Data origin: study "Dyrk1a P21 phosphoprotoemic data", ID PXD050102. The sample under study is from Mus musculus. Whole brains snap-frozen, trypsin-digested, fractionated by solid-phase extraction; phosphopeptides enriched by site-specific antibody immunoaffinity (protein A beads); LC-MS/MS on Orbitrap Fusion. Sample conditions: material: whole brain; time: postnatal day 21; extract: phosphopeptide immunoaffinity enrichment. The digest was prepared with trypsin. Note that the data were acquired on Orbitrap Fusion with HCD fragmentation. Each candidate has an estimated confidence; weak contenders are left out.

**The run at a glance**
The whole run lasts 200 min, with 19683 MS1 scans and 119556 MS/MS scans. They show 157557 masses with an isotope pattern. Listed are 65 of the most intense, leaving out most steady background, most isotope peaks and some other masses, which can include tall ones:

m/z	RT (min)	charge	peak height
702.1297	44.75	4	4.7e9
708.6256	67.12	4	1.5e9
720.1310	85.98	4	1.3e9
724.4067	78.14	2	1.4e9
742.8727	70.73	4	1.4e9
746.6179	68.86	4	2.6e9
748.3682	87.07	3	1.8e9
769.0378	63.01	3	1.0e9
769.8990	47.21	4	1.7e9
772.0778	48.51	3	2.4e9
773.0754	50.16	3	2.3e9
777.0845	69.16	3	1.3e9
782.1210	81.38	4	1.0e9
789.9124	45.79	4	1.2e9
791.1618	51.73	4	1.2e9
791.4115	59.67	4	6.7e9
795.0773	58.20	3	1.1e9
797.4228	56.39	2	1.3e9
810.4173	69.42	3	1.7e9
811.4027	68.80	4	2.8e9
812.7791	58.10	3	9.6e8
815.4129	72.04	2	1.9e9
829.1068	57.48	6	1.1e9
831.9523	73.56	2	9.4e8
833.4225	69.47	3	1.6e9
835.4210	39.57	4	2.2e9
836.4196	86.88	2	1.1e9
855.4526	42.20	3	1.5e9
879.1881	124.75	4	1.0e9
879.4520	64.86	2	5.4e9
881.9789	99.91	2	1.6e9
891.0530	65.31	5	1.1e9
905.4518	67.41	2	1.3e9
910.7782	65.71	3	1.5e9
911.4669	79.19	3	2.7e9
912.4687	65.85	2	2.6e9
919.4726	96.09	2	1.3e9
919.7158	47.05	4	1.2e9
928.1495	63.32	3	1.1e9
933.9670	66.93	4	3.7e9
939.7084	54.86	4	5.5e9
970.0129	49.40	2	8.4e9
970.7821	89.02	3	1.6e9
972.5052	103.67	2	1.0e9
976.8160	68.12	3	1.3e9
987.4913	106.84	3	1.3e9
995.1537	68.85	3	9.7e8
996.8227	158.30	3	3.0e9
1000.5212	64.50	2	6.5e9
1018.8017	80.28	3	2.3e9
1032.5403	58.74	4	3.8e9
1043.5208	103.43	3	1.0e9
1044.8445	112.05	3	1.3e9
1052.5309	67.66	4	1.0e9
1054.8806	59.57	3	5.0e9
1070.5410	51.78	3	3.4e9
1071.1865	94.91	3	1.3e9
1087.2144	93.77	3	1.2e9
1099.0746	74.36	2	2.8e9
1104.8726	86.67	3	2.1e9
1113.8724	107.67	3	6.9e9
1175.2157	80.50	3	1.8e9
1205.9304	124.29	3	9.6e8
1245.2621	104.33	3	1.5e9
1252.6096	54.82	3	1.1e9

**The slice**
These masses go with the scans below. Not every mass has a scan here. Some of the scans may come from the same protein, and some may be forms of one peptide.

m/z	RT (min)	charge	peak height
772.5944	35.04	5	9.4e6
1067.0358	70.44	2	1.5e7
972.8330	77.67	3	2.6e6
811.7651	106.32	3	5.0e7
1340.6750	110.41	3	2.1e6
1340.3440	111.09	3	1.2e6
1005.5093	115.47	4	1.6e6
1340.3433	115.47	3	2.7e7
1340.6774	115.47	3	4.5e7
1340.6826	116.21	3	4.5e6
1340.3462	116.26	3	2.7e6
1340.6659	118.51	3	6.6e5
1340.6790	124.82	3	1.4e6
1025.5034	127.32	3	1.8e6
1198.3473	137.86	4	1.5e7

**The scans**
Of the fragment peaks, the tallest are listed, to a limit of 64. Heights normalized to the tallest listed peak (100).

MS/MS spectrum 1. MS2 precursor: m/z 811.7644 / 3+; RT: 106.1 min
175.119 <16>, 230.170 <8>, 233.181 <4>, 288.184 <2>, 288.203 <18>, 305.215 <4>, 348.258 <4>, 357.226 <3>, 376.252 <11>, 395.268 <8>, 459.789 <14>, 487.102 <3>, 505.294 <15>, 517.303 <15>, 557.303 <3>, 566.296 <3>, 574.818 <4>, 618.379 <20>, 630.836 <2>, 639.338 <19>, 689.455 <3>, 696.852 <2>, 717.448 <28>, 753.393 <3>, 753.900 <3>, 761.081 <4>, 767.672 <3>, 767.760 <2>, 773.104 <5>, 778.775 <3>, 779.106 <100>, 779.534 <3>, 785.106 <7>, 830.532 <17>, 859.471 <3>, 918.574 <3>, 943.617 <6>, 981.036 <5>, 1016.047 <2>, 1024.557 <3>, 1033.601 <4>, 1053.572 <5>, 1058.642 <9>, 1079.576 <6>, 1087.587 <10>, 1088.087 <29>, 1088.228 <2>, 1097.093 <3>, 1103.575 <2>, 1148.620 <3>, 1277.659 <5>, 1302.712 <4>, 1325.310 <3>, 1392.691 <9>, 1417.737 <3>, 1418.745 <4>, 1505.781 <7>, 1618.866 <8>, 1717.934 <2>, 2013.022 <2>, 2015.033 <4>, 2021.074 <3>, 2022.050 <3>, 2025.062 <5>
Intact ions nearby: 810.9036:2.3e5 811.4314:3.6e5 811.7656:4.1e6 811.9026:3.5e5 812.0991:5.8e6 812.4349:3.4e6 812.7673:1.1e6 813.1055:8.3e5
Fragment assignments: 175.119: y1 +R, 288.203: y2 +L, 566.296: y6^2+, 376.252: b1 +[TMTpro]-A, 505.294: b2 +E, 618.379: b3 +L, 717.448: b4 +V, 830.532: b5 +L, 943.617: b6 +I, 1058.642: b7 +D, 1302.712: b9 +ED, 1417.737: b10 +D, 357.226: y3-H3PO4, 395.268: y4-H3PO4^2+, 918.574: y5-H3PO4, 459.789: y5-H3PO4^2+, 1033.601: y6-H3PO4, 517.303: y6-H3PO4^2+, 1148.620: y7-H3PO4, 574.818: y7-H3PO4^2+, 1277.659: y8-H3PO4, 639.338: y8-H3PO4^2+, 1392.691: y9-H3PO4, 696.852: y9-H3PO4^2+, 1505.781: y10-H3PO4, 753.393: y10-H3PO4^2+, 1618.866: y11-H3PO4, 1717.934: y12-H3PO4, 859.471: y12-H3PO4^2+, 981.036: b12-H2O^2+, 1024.557: b13-H3PO4^2+, 348.258: a1, 689.455: a4, 779.106: precursor-H3PO4^3+, 305.215: intact tag, 753.900: y10-H3PO4^2+ M+1, 1418.745: b10 M+1
Proposed peptide: [TMTpro]-AELVLIDEDDEK[TMTpro]S[Phospho]LR
Confidence: 0.99
Protein: Isoform 7 of PALM2-AKAP2 fusion protein (Pakap, O54931-7)

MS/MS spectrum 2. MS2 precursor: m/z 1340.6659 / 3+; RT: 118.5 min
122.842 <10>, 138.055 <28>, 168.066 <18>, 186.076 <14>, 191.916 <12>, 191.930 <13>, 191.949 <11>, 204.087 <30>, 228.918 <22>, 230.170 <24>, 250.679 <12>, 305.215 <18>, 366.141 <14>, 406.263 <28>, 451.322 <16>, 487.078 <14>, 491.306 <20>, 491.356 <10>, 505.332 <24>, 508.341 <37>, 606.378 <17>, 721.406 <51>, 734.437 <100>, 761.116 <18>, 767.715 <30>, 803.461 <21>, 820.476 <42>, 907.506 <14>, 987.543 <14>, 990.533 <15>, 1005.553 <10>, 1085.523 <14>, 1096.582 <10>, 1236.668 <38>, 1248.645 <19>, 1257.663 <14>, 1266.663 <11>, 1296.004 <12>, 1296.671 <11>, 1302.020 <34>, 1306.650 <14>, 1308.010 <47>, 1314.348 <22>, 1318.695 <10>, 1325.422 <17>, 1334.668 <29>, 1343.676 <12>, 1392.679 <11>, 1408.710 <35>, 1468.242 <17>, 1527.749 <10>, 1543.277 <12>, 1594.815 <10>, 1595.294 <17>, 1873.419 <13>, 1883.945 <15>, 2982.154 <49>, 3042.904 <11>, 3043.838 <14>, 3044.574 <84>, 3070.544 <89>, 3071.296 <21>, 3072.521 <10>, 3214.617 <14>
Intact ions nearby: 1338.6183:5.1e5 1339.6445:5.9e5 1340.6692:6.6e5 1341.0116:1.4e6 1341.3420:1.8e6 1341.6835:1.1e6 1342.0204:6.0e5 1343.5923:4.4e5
Fragment assignments: 451.322: y1 +K[TMTpro], 508.341: y2 +G, 734.437: y4 +PE, 1005.553: y7 +PSS, 1306.650: y22^2+, 1392.679: y24^2+ +GN[Deamidated], 406.263: b1 +[TMTpro]-T, 505.332: b2 +V, 606.378: b3 +T, 721.406: b4 +D, 820.476: b5 +V, 907.506: b6 +S, 1236.668: b9 +TID, 1408.710: b11 +GN[Deamidated], 1096.582: b19^2+, 803.461: y5-H2O, 987.543: y7-H2O, 1318.695: y10-H3PO4, 1257.663: y22-H3PO4^2+, 1343.676: y24-H3PO4^2+, 990.533: b7-H2O, 1594.815: b29-H3PO4^2+, 1308.010: precursor-H3PO4^3+, 1334.668: precursor-H2O^3+, 305.215: intact tag
Proposed peptide: [TMTpro]-TVTDVSTIDGN[Deamidated]AAELVSGRPLSDT[Phospho]TEPSSPEGK[TMTpro]
Confidence: 0.85
Protein: Isoform 7 of PALM2-AKAP2 fusion protein (Pakap, O54931-7)

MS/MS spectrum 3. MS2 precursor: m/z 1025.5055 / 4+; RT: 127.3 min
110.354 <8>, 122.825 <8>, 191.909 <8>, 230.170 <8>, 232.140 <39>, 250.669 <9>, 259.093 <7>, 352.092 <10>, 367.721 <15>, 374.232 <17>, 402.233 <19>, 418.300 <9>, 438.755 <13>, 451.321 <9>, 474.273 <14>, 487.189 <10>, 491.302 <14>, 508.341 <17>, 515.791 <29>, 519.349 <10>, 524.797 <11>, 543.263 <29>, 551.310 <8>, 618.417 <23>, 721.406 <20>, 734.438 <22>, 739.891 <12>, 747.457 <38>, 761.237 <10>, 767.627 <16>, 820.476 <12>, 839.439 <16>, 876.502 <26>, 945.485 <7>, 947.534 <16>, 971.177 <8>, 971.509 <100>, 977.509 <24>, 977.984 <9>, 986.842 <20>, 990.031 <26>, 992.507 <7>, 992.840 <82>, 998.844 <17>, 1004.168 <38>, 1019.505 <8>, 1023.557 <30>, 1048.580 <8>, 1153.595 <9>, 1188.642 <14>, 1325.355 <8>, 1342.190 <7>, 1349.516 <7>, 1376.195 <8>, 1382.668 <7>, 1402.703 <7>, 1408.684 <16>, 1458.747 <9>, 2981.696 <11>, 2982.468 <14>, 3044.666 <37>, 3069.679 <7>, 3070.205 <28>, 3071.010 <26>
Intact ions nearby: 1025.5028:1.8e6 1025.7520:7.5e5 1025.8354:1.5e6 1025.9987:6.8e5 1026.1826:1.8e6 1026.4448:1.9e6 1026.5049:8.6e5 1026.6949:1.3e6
Fragment assignments: 451.321: y1 +K[TMTpro], 508.341: y2 +G, 734.438: y4 +PE, 367.721: y4^2+, 543.263: y7^2+ +PSS[Phospho], 721.406: b4, 820.476: b5 +V, 402.233: y5-H3PO4^2+, 1458.747: b26-H3PO4^2+
Proposed peptide: [TMTpro]-TVTDVS[Phospho]TIDGNAAELVSGRPLSDTTEPSS[Phospho]PEGK[TMTpro]
Confidence: 0.20
Competing matches: [TMTpro]-TVTDVSTIDGNAAELVSGRPLS[Phospho]DTTEPSS[Phospho]PEGK[TMTpro] (0.10); [TMTpro]-TVTDVSTIDGNAAELVS[Phospho]GRPLSDTTEPSS[Phospho]PEGK[TMTpro] (0.10); [TMTpro]-TVTDVST[Phospho]IDGNAAELVSGRPLSDTTEPSS[Phospho]PEGK[TMTpro] (0.05)
Protein: Isoform 7 of PALM2-AKAP2 fusion protein (Pakap, O54931-7), if the peptide is right

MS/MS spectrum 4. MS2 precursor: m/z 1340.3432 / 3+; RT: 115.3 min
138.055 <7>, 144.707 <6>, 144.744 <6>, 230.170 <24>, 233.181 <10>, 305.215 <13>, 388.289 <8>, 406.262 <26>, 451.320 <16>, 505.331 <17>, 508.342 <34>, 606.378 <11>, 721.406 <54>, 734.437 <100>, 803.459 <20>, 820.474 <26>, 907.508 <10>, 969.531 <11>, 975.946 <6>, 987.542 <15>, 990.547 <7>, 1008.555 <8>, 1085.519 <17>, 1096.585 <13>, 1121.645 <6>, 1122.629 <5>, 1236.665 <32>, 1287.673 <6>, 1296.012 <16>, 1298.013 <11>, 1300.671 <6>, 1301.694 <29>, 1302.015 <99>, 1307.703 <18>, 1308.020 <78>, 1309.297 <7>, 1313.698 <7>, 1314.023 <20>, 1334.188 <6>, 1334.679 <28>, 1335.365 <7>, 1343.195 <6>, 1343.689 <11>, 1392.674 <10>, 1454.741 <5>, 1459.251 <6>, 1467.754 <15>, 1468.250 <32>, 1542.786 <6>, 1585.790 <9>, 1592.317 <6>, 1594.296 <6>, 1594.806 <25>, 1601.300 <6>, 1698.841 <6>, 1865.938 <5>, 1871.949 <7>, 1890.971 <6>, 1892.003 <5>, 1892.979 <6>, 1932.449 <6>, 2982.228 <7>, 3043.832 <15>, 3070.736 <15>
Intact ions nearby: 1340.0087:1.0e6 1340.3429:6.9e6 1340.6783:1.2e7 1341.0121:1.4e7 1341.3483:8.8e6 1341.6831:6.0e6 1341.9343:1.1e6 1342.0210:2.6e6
Against scan 2, the neutral mass is about 0.97 Da lighter. Shared peaks include that scan's b3, b4, b5, b6, b9, y1, y2 and y4.
Fragment assignments: 451.320: y1 +K[TMTpro], 508.342: y2 +G, 734.437: y4 +PE, 1085.519: y7 +PSS[Phospho], 406.262: b1 +[TMTpro]-T, 505.331: b2 +V, 606.378: b3 +T, 721.406: b4 +D, 820.474: b5 +V, 907.508: b6 +S, 1008.555: b7 +T, 1121.645: b8 +I, 1236.665: b9 +D, 1467.754: b26^2+, 803.459: y5-H3PO4, 987.542: y7-H3PO4, 1343.195: y24-H3PO4^2+, 990.547: b7-H2O, 1343.689: b24-H2O^2+, 1594.296: b29-H3PO4^2+, 305.215: intact tag, 1468.250: b26^2+ M+1
Proposed peptide: [TMTpro]-TVTDVSTIDGNAAELVSGRPLSDTTEPSS[Phospho]PEGK[TMTpro]
Confidence: 0.90
Protein: Isoform 7 of PALM2-AKAP2 fusion protein (Pakap, O54931-7)

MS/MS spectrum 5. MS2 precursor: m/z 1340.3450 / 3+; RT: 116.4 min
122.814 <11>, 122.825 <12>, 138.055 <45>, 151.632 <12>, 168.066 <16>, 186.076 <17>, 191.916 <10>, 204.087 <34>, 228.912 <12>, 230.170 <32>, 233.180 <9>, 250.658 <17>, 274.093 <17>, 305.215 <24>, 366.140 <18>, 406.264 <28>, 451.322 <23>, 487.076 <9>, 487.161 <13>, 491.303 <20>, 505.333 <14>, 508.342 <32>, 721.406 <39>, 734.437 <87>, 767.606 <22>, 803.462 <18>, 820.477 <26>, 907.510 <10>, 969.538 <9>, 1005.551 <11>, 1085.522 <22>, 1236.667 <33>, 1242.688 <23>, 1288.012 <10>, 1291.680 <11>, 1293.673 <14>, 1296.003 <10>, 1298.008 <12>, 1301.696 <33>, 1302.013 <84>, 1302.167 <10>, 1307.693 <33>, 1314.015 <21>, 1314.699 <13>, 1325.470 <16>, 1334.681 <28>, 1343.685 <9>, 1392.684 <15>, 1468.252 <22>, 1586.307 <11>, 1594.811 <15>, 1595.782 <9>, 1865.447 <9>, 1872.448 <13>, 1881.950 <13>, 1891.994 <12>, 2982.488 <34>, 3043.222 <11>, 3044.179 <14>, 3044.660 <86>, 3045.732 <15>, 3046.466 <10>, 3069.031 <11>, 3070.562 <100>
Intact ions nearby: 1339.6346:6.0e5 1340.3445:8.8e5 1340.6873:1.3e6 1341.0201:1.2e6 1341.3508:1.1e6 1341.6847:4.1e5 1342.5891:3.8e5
The same precursor as scan 4. Recurring here: that scan's b4, b5, b6, b9, y1, y2, y4 and y7.
Fragment assignments: 451.322: y1 +K[TMTpro], 508.342: y2 +G, 734.437: y4 +PE, 1085.522: y7 +PSS[Phospho], 406.264: b1 +[TMTpro]-T, 505.333: b2 +V, 721.406: b4 +TD, 820.477: b5 +V, 907.510: b6 +S, 1236.667: b9 +TID, 1302.167: b23^2+, 803.462: y5-H3PO4, 1343.685: b24-H2O^2+, 1307.693: precursor-H3PO4^3+, 305.215: intact tag
Proposed peptide: [TMTpro]-TVTDVSTIDGNAAELVSGRPLSDTTEPSS[Phospho]PEGK[TMTpro]
Confidence: 0.75
Competing matches: [TMTpro]-TVTDVSTIDGNAAELVSGRPLSDT[Phospho]TEPSSPEGK[TMTpro] (0.05)
Protein: Isoform 7 of PALM2-AKAP2 fusion protein (Pakap, O54931-7)

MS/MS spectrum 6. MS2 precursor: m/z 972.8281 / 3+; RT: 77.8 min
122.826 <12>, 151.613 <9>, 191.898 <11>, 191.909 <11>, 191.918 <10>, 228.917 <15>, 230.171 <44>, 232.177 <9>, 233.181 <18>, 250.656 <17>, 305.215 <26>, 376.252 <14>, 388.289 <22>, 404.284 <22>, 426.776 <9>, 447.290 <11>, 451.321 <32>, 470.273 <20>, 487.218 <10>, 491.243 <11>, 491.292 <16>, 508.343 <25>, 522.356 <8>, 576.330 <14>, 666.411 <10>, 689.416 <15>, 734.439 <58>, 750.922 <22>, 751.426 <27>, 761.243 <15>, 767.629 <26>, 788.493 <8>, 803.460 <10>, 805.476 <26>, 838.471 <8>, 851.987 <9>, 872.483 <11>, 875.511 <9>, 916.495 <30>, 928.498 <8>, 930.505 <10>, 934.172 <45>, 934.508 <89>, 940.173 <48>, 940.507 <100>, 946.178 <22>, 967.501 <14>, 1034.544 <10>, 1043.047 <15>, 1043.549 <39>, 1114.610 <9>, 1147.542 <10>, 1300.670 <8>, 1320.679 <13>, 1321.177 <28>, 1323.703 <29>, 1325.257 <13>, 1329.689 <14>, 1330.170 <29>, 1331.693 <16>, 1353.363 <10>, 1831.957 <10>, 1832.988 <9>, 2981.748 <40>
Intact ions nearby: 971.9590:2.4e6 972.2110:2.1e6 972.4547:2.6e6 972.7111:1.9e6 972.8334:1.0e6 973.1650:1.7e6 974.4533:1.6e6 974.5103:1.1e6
Compared with scan 4, this peptide measures about 1102.55 Da lighter. The peaks in common include that scan's y1, y2 and y4. Moved by the same mass, divided by the ion's charge: scan 4's b26^2+ to 916.495 (b15^2+ here).
Fragment assignments: 451.321: y1 +K[TMTpro], 508.343: y2 +G, 734.439: y4 +PE, 376.252: b1 +[TMTpro]-A, 447.290: b2 +A, 576.330: b3 +E, 689.416: b4 +L, 788.493: b5 +V, 875.511: b6 +S, 750.922: b12^2+, 916.495: b15^2+ +TTE, 803.460: y5-H3PO4, 1043.047: b18-H3PO4^2+, 940.173: precursor-H3PO4^3+, 305.215: intact tag, 751.426: b12^2+ M+1, 940.507: precursor-H3PO4^3+ M+1
Proposed peptide: [TMTpro]-AAELVSGRPLSDTTEPSS[Phospho]PEGK[TMTpro]
Confidence: 0.90
Competing matches: [TMTpro]-AAELVSGRPLSDTTEPS[Phospho]SPEGK[TMTpro] (0.05)
Protein: Isoform 7 of PALM2-AKAP2 fusion protein (Pakap, O54931-7)

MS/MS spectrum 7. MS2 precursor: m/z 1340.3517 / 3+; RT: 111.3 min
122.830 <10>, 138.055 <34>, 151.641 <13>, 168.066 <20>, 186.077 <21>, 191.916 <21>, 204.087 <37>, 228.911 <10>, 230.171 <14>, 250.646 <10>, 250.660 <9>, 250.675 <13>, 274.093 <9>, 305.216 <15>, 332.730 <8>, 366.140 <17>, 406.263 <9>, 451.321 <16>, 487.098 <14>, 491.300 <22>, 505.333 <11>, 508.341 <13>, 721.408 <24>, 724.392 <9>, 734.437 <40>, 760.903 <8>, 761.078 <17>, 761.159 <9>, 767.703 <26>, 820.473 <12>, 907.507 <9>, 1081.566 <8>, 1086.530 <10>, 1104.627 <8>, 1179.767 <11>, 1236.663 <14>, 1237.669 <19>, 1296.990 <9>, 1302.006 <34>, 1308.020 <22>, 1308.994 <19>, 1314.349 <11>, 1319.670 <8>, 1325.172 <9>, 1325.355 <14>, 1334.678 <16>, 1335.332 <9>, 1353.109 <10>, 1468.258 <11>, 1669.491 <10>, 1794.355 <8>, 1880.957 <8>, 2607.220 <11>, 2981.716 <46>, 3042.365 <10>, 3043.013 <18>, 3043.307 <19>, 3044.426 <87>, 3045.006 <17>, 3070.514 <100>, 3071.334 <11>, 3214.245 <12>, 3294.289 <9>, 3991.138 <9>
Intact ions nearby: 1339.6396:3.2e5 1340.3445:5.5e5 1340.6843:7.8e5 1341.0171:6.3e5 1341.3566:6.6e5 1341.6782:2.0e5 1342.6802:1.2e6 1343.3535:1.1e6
The same precursor as scan 4, but 4 min earlier. Recurring here: that scan's b2, b4, b5, b6, b9, y1, y2 and y4.
Fragment assignments: 451.321: y1 +K[TMTpro], 508.341: y2 +G, 734.437: y4 +PE, 406.263: b1 +[TMTpro]-T, 505.333: b2 +V, 721.408: b4 +TD, 820.473: b5 +V, 907.507: b6 +S, 1236.663: b9 +TID, 1334.678: precursor-NH3^3+, 305.216: intact tag, 1237.669: b9 M+1
Proposed peptide: [TMTpro]-TVTDVSTIDGNAAELVSGRPLSDTTEPSS[Phospho]PEGK[TMTpro]
Confidence: 0.50
Competing matches: [TMTpro]-TVTDVSTIDGNAAELVSGRPLSDTTEPS[Phospho]SPEGK[TMTpro] (0.15); [TMTpro]-TVTDVSTIDGNAAELVS[Phospho]GRPLSDTTEPSSPEGK[TMTpro] (0.05); [TMTpro]-TVTDVSTIDGNAAELVSGRPLS[Phospho]DTTEPSSPEGK[TMTpro] (0.05)
Protein: Isoform 7 of PALM2-AKAP2 fusion protein (Pakap, O54931-7)

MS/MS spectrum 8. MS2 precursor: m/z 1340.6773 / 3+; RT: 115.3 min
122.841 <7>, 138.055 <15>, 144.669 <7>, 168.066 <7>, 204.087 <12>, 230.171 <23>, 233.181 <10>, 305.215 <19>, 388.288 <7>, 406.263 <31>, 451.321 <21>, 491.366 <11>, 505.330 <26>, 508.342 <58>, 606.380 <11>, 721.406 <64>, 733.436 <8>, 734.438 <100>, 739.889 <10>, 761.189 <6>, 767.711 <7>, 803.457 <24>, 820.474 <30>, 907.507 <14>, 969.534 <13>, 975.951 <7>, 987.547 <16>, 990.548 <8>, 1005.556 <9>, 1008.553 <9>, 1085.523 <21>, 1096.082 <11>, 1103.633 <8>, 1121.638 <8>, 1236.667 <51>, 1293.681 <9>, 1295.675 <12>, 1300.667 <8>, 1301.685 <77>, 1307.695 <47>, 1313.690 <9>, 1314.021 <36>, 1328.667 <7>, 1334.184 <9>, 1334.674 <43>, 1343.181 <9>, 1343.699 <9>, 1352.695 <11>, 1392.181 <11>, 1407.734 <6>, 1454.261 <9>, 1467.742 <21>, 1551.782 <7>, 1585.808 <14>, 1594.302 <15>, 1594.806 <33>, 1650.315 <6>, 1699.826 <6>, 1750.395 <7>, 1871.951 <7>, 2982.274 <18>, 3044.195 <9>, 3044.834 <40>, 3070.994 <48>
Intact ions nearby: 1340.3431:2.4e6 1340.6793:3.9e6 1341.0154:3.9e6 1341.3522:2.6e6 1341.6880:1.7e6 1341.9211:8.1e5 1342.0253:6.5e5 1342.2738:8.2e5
Fragment assignments: 451.321: y1 +K[TMTpro], 508.342: y2 +G, 734.438: y4 +PE, 1085.523: y7 +PSS[Phospho], 1392.181: y24^2+, 406.263: b1 +[TMTpro]-T, 505.330: b2 +V, 606.380: b3 +T, 721.406: b4 +D, 820.474: b5 +V, 907.507: b6 +S, 1008.553: b7 +T, 1121.638: b8 +I, 1236.667: b9 +D, 1293.681: b10 +G, 1407.734: b11 +N, 1096.082: b19^2+, 1352.695: b24^2+, 1467.742: b26^2+ +TE, 803.457: y5-H3PO4, 987.547: y7-H3PO4, 1343.181: y24-H3PO4^2+, 990.548: b7-H2O, 1103.633: b8-H2O, 1343.699: b24-H2O^2+, 1594.302: b29-H3PO4^2+, 1334.674: precursor-NH3^3+, 305.215: intact tag, 1594.806: b29-H3PO4^2+ M+1
Proposed peptide: [TMTpro]-TVTDVSTIDGNAAELVSGRPLSDTTEPSS[Phospho]PEGK[TMTpro] via the M+1 peak
Confidence: 0.98
Protein: Isoform 7 of PALM2-AKAP2 fusion protein (Pakap, O54931-7)

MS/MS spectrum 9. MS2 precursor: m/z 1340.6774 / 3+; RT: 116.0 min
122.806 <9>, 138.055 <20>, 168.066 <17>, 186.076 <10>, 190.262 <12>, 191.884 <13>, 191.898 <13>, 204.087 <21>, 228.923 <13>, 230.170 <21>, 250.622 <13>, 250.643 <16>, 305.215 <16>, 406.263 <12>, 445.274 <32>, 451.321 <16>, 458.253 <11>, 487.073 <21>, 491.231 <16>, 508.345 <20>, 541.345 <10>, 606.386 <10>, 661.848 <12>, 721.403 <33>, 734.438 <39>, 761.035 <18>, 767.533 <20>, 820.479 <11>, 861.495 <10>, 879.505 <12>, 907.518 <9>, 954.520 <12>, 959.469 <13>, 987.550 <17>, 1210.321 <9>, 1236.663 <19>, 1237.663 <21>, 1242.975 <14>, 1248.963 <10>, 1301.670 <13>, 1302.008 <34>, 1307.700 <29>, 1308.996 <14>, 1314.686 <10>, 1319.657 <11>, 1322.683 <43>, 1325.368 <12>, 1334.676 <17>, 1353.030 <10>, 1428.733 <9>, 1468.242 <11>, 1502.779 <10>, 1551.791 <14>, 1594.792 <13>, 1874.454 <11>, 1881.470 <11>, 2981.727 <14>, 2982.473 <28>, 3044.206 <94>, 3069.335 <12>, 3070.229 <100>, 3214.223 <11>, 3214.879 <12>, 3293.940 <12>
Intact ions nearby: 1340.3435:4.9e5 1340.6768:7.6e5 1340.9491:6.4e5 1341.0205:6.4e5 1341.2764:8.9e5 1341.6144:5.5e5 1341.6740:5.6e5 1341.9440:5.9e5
Fragment assignments: 451.321: y1 +K[TMTpro], 508.345: y2 +G, 734.438: y4 +PE, 406.263: b1 +[TMTpro]-T, 606.386: b3 +VT, 721.403: b4 +D, 820.479: b5 +V, 907.518: b6 +S, 1236.663: b9 +TID, 987.550: y7-H3PO4, 1314.686: y23-H3PO4^2+, 1307.700: precursor-H3PO4^3+, 1334.676: precursor-NH3^3+, 305.215: intact tag, 1237.663: b9 M+1
Proposed peptide: [TMTpro]-TVTDVSTIDGNAAELVSGRPLSDTTEPSS[Phospho]PEGK[TMTpro] via the M+1 peak
Confidence: 0.70
Competing matches: [TMTpro]-TVTDVSTIDGNAAELVSGRPLSDTTEPS[Phospho]SPEGK[TMTpro] via the M+1 peak (0.15)
Protein: Isoform 7 of PALM2-AKAP2 fusion protein (Pakap, O54931-7)

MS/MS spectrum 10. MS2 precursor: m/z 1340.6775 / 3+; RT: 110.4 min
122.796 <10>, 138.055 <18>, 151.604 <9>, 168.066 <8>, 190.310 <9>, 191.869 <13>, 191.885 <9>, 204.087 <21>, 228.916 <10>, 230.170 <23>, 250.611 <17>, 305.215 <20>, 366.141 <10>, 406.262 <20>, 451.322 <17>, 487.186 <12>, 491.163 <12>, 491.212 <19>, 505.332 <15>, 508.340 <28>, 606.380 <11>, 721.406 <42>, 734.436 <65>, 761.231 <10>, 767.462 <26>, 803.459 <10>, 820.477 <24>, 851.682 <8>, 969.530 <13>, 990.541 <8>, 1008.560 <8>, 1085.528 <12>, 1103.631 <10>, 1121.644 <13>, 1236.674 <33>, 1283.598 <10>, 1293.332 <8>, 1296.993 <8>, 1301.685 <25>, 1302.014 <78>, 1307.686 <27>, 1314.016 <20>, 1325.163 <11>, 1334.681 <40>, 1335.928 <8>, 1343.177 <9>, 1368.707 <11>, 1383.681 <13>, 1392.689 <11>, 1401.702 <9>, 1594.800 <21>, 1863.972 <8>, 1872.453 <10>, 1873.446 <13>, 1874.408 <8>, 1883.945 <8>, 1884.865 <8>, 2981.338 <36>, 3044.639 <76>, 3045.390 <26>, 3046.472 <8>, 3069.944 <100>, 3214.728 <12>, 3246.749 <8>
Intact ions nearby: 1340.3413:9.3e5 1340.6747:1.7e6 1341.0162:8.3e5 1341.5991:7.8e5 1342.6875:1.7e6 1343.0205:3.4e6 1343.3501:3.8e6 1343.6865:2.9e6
Fragment assignments: 451.322: y1 +K[TMTpro], 508.340: y2 +G, 734.436: y4 +PE, 1085.528: y7 +PSS[Phospho], 406.262: b1 +[TMTpro]-T, 505.332: b2 +V, 606.380: b3 +T, 721.406: b4 +D, 820.477: b5 +V, 1008.560: b7 +ST, 1121.644: b8 +I, 1236.674: b9 +D, 803.459: y5-H3PO4, 1343.177: y24-H3PO4^2+, 1383.681: y24-NH3^2+, 990.541: b7-H2O, 1103.631: b8-H2O, 1307.686: precursor-H3PO4^3+, 1334.681: precursor-NH3^3+, 305.215: intact tag
Proposed peptide: [TMTpro]-TVTDVSTIDGNAAELVSGRPLSDTTEPSS[Phospho]PEGK[TMTpro] via the M+1 peak
Confidence: 0.80
Competing matches: [TMTpro]-TVTDVSTIDGNAAELVSGRPLSDTTEPS[Phospho]SPEGK[TMTpro] via the M+1 peak (0.05)
Protein: Isoform 7 of PALM2-AKAP2 fusion protein (Pakap, O54931-7)

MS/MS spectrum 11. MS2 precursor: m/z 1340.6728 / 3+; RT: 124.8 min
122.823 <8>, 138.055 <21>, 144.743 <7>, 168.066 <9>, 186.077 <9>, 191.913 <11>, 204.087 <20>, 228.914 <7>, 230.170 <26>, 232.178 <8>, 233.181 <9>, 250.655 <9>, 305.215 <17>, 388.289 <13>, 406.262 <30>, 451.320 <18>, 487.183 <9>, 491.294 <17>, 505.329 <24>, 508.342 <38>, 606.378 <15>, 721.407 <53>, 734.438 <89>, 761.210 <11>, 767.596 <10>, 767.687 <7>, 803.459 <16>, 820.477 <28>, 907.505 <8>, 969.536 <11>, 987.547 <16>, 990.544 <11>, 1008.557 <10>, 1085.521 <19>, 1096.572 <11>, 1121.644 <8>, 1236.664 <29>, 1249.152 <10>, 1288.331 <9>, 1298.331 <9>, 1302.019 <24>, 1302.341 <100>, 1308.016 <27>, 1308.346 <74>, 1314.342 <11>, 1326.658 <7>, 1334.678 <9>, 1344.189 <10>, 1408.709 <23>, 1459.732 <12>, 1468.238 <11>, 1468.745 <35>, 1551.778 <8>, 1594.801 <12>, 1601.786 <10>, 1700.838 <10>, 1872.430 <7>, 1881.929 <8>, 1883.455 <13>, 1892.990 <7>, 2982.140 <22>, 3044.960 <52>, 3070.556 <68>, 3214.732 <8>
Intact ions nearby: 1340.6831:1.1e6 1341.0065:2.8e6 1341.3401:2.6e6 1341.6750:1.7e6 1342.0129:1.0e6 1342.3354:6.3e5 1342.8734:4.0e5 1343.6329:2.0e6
The same precursor as scan 2, but 6 min later. A modification may sit on another residue here, which would move the fragments between the two sites. The peaks in common include scan 2's b5, b6, b9, b11, b19^2+, y1, y2 and y4.
Fragment assignments: 451.320: y1 +K[TMTpro], 508.342: y2 +G, 734.438: y4 +PE, 1085.521: y7 +PS[Phospho]S, 406.262: b1 +[TMTpro]-T, 505.329: b2 +V, 606.378: b3 +T, 721.407: b4 +D, 820.477: b5 +V, 907.505: b6 +S, 1008.557: b7 +T, 1121.644: b8 +I, 1236.664: b9 +D, 1408.709: b11 +GN[Deamidated], 1096.572: b19^2+, 1468.238: b26^2+, 803.459: y5-H2O, 987.547: y7-H3PO4, 1551.778: y28-H3PO4^2+, 990.544: b7-H2O, 1344.189: b24-H2O^2+, 1459.732: b26-NH3^2+, 1594.801: b29-H3PO4^2+, 1308.016: precursor-H3PO4^3+, 305.215: intact tag, 1308.346: precursor-H3PO4^3+ M+1, 1468.745: b26^2+ M+1
Proposed peptide: [TMTpro]-TVTDVSTIDGN[Deamidated]AAELVSGRPLSDTTEPS[Phospho]SPEGK[TMTpro]
Confidence: 0.85
Protein: Isoform 7 of PALM2-AKAP2 fusion protein (Pakap, O54931-7)

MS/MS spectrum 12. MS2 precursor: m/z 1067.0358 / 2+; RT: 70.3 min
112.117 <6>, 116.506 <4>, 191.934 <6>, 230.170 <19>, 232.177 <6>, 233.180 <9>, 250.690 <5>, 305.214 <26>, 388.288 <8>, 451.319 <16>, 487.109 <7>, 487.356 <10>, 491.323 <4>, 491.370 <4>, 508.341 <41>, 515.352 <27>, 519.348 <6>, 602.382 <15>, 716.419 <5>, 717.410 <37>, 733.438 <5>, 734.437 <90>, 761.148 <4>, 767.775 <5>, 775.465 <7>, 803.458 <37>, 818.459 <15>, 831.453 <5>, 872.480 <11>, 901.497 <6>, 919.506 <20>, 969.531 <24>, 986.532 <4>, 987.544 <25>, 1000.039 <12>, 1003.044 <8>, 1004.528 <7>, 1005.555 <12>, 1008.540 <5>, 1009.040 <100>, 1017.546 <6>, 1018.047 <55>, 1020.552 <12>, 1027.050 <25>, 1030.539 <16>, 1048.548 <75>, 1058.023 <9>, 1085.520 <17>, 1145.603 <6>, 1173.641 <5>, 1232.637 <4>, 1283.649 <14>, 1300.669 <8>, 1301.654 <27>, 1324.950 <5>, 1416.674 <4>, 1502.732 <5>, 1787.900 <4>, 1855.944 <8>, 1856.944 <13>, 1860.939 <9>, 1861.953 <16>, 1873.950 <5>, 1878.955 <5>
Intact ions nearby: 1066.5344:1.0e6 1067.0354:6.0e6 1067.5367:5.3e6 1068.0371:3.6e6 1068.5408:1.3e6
Compared with scan 6, the neutral mass is about 783.41 Da lighter. The peaks in common include that scan's y1, y2 and y4.
Fragment assignments: 451.319: y1 +K[TMTpro], 508.341: y2 +G, 734.437: y4 +PE, 1085.520: y7 +PSS[Phospho], 515.352: b2 +[TMTpro]-PL, 602.382: b3 +S, 717.410: b4 +D, 818.459: b5 +T, 919.506: b6 +T, 1048.548: b7 +E, 1145.603: b8 +P, 1232.637: b9 +S, 716.419: y4-H2O, 803.458: y5-H3PO4, 987.544: y7-H3PO4, 901.497: b6-H2O, 1030.539: b7-H2O, 1301.654: b10-H3PO4, 487.356: a2, 1020.552: a7, 1018.047: precursor-H3PO4^2+, 1058.023: precursor-H2O^2+, 305.214: intact tag
Proposed peptide: [TMTpro]-PLSDTTEPSS[Phospho]PEGK[TMTpro]
Confidence: 0.99
Protein: Isoform 7 of PALM2-AKAP2 fusion protein (Pakap, O54931-7)

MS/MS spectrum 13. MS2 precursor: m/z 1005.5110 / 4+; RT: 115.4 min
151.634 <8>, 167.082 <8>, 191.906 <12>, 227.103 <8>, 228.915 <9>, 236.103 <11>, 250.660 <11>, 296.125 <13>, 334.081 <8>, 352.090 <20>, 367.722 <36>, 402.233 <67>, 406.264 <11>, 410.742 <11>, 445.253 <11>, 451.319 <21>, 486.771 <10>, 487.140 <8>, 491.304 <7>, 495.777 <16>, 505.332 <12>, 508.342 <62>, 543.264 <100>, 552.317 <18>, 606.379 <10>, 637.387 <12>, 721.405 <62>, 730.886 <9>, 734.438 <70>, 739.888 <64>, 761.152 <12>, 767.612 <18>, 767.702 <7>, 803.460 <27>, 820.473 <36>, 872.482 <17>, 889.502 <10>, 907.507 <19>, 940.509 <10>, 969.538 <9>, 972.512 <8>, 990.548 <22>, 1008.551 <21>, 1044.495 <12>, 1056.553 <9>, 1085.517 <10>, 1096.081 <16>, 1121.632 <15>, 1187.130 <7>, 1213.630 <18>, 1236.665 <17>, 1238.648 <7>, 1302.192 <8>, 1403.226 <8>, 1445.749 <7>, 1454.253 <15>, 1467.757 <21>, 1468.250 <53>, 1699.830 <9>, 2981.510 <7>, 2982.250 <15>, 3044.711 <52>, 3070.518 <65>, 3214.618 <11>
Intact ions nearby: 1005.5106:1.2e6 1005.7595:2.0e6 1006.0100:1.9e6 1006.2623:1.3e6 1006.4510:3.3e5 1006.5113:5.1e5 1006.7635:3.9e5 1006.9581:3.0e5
Same neutral mass as scan 4, at another charge and at about the same time. Recurring here: that scan's b7, b8, b9, b26^2+, y1, y2, y4 and y7.
Fragment assignments: 451.319: y1 +K[TMTpro], 508.342: y2 +G, 637.387: y3 +E, 734.438: y4 +P, 367.722: y4^2+, 1085.517: y7 +PSS[Phospho], 543.264: y7^2+, 406.264: b1 +[TMTpro]-T, 505.332: b2 +V, 606.379: b3 +T, 721.405: b4 +D, 820.473: b5 +V, 907.507: b6 +S, 1008.551: b7 +T, 1121.632: b8 +I, 1236.665: b9 +D, 1096.081: b19^2+, 1403.226: b25^2+, 1467.757: b26^2+ +E, 803.460: y5-H3PO4, 402.233: y5-H3PO4^2+, 972.512: y16-H3PO4^2+, 889.502: b6-H2O, 990.548: b7-H2O, 227.103: int. EP, 334.081: int. PSS[Phospho]-H2O, 352.090: int. PSS[Phospho], 1468.250: b26^2+ M+1
Proposed peptide: [TMTpro]-TVTDVSTIDGNAAELVSGRPLSDTTEPSS[Phospho]PEGK[TMTpro]
Confidence: 0.99
Protein: Isoform 7 of PALM2-AKAP2 fusion protein (Pakap, O54931-7)

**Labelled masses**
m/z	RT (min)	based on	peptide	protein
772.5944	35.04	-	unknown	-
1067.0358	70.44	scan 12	[TMTpro]-PLSDTTEPSS[Phospho]PEGK[TMTpro]	Pakap
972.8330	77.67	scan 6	[TMTpro]-AAELVSGRPLSDTTEPSS[Phospho]PEGK[TMTpro] (site uncertain)	Pakap
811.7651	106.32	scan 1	[TMTpro]-AELVLIDEDDEK[TMTpro]S[Phospho]LR	Pakap
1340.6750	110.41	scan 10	[TMTpro]-TVTDVSTIDGNAAELVSGRPLSDTTEPSS[Phospho]PEGK[TMTpro] via the M+1 peak (site uncertain)	Pakap
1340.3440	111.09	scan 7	[TMTpro]-TVTDVSTIDGNAAELVSGRPLSDTTEPSS[Phospho]PEGK[TMTpro] (site uncertain)	Pakap
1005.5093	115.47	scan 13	[TMTpro]-TVTDVSTIDGNAAELVSGRPLSDTTEPSS[Phospho]PEGK[TMTpro]	Pakap
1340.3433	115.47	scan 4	[TMTpro]-TVTDVSTIDGNAAELVSGRPLSDTTEPSS[Phospho]PEGK[TMTpro]	Pakap
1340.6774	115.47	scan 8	[TMTpro]-TVTDVSTIDGNAAELVSGRPLSDTTEPSS[Phospho]PEGK[TMTpro] via the M+1 peak	Pakap
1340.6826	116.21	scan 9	[TMTpro]-TVTDVSTIDGNAAELVSGRPLSDTTEPSS[Phospho]PEGK[TMTpro] via the M+1 peak (site uncertain)	Pakap
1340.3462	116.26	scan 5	[TMTpro]-TVTDVSTIDGNAAELVSGRPLSDTTEPSS[Phospho]PEGK[TMTpro] (site uncertain)	Pakap
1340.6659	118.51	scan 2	[TMTpro]-TVTDVSTIDGN[Deamidated]AAELVSGRPLSDT[Phospho]TEPSSPEGK[TMTpro]	Pakap
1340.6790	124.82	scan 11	[TMTpro]-TVTDVSTIDGN[Deamidated]AAELVSGRPLSDTTEPS[Phospho]SPEGK[TMTpro]	Pakap
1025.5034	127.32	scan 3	[TMTpro]-TVTDVS[Phospho]TIDGNAAELVSGRPLSDTTEPSS[Phospho]PEGK[TMTpro] (only a guess)	Pakap, if the peptide is right
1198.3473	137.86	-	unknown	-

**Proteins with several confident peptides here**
- Scans 1, 2, 4, 5, 6, 7, 8, 9, 10, 11, 12 and 13: 4 peptides of Isoform 7 of PALM2-AKAP2 fusion protein (Pakap, O54931-7). These scans cover residues 303-317 and 320-352 of its 376 residues. Scan 3 may belong here too.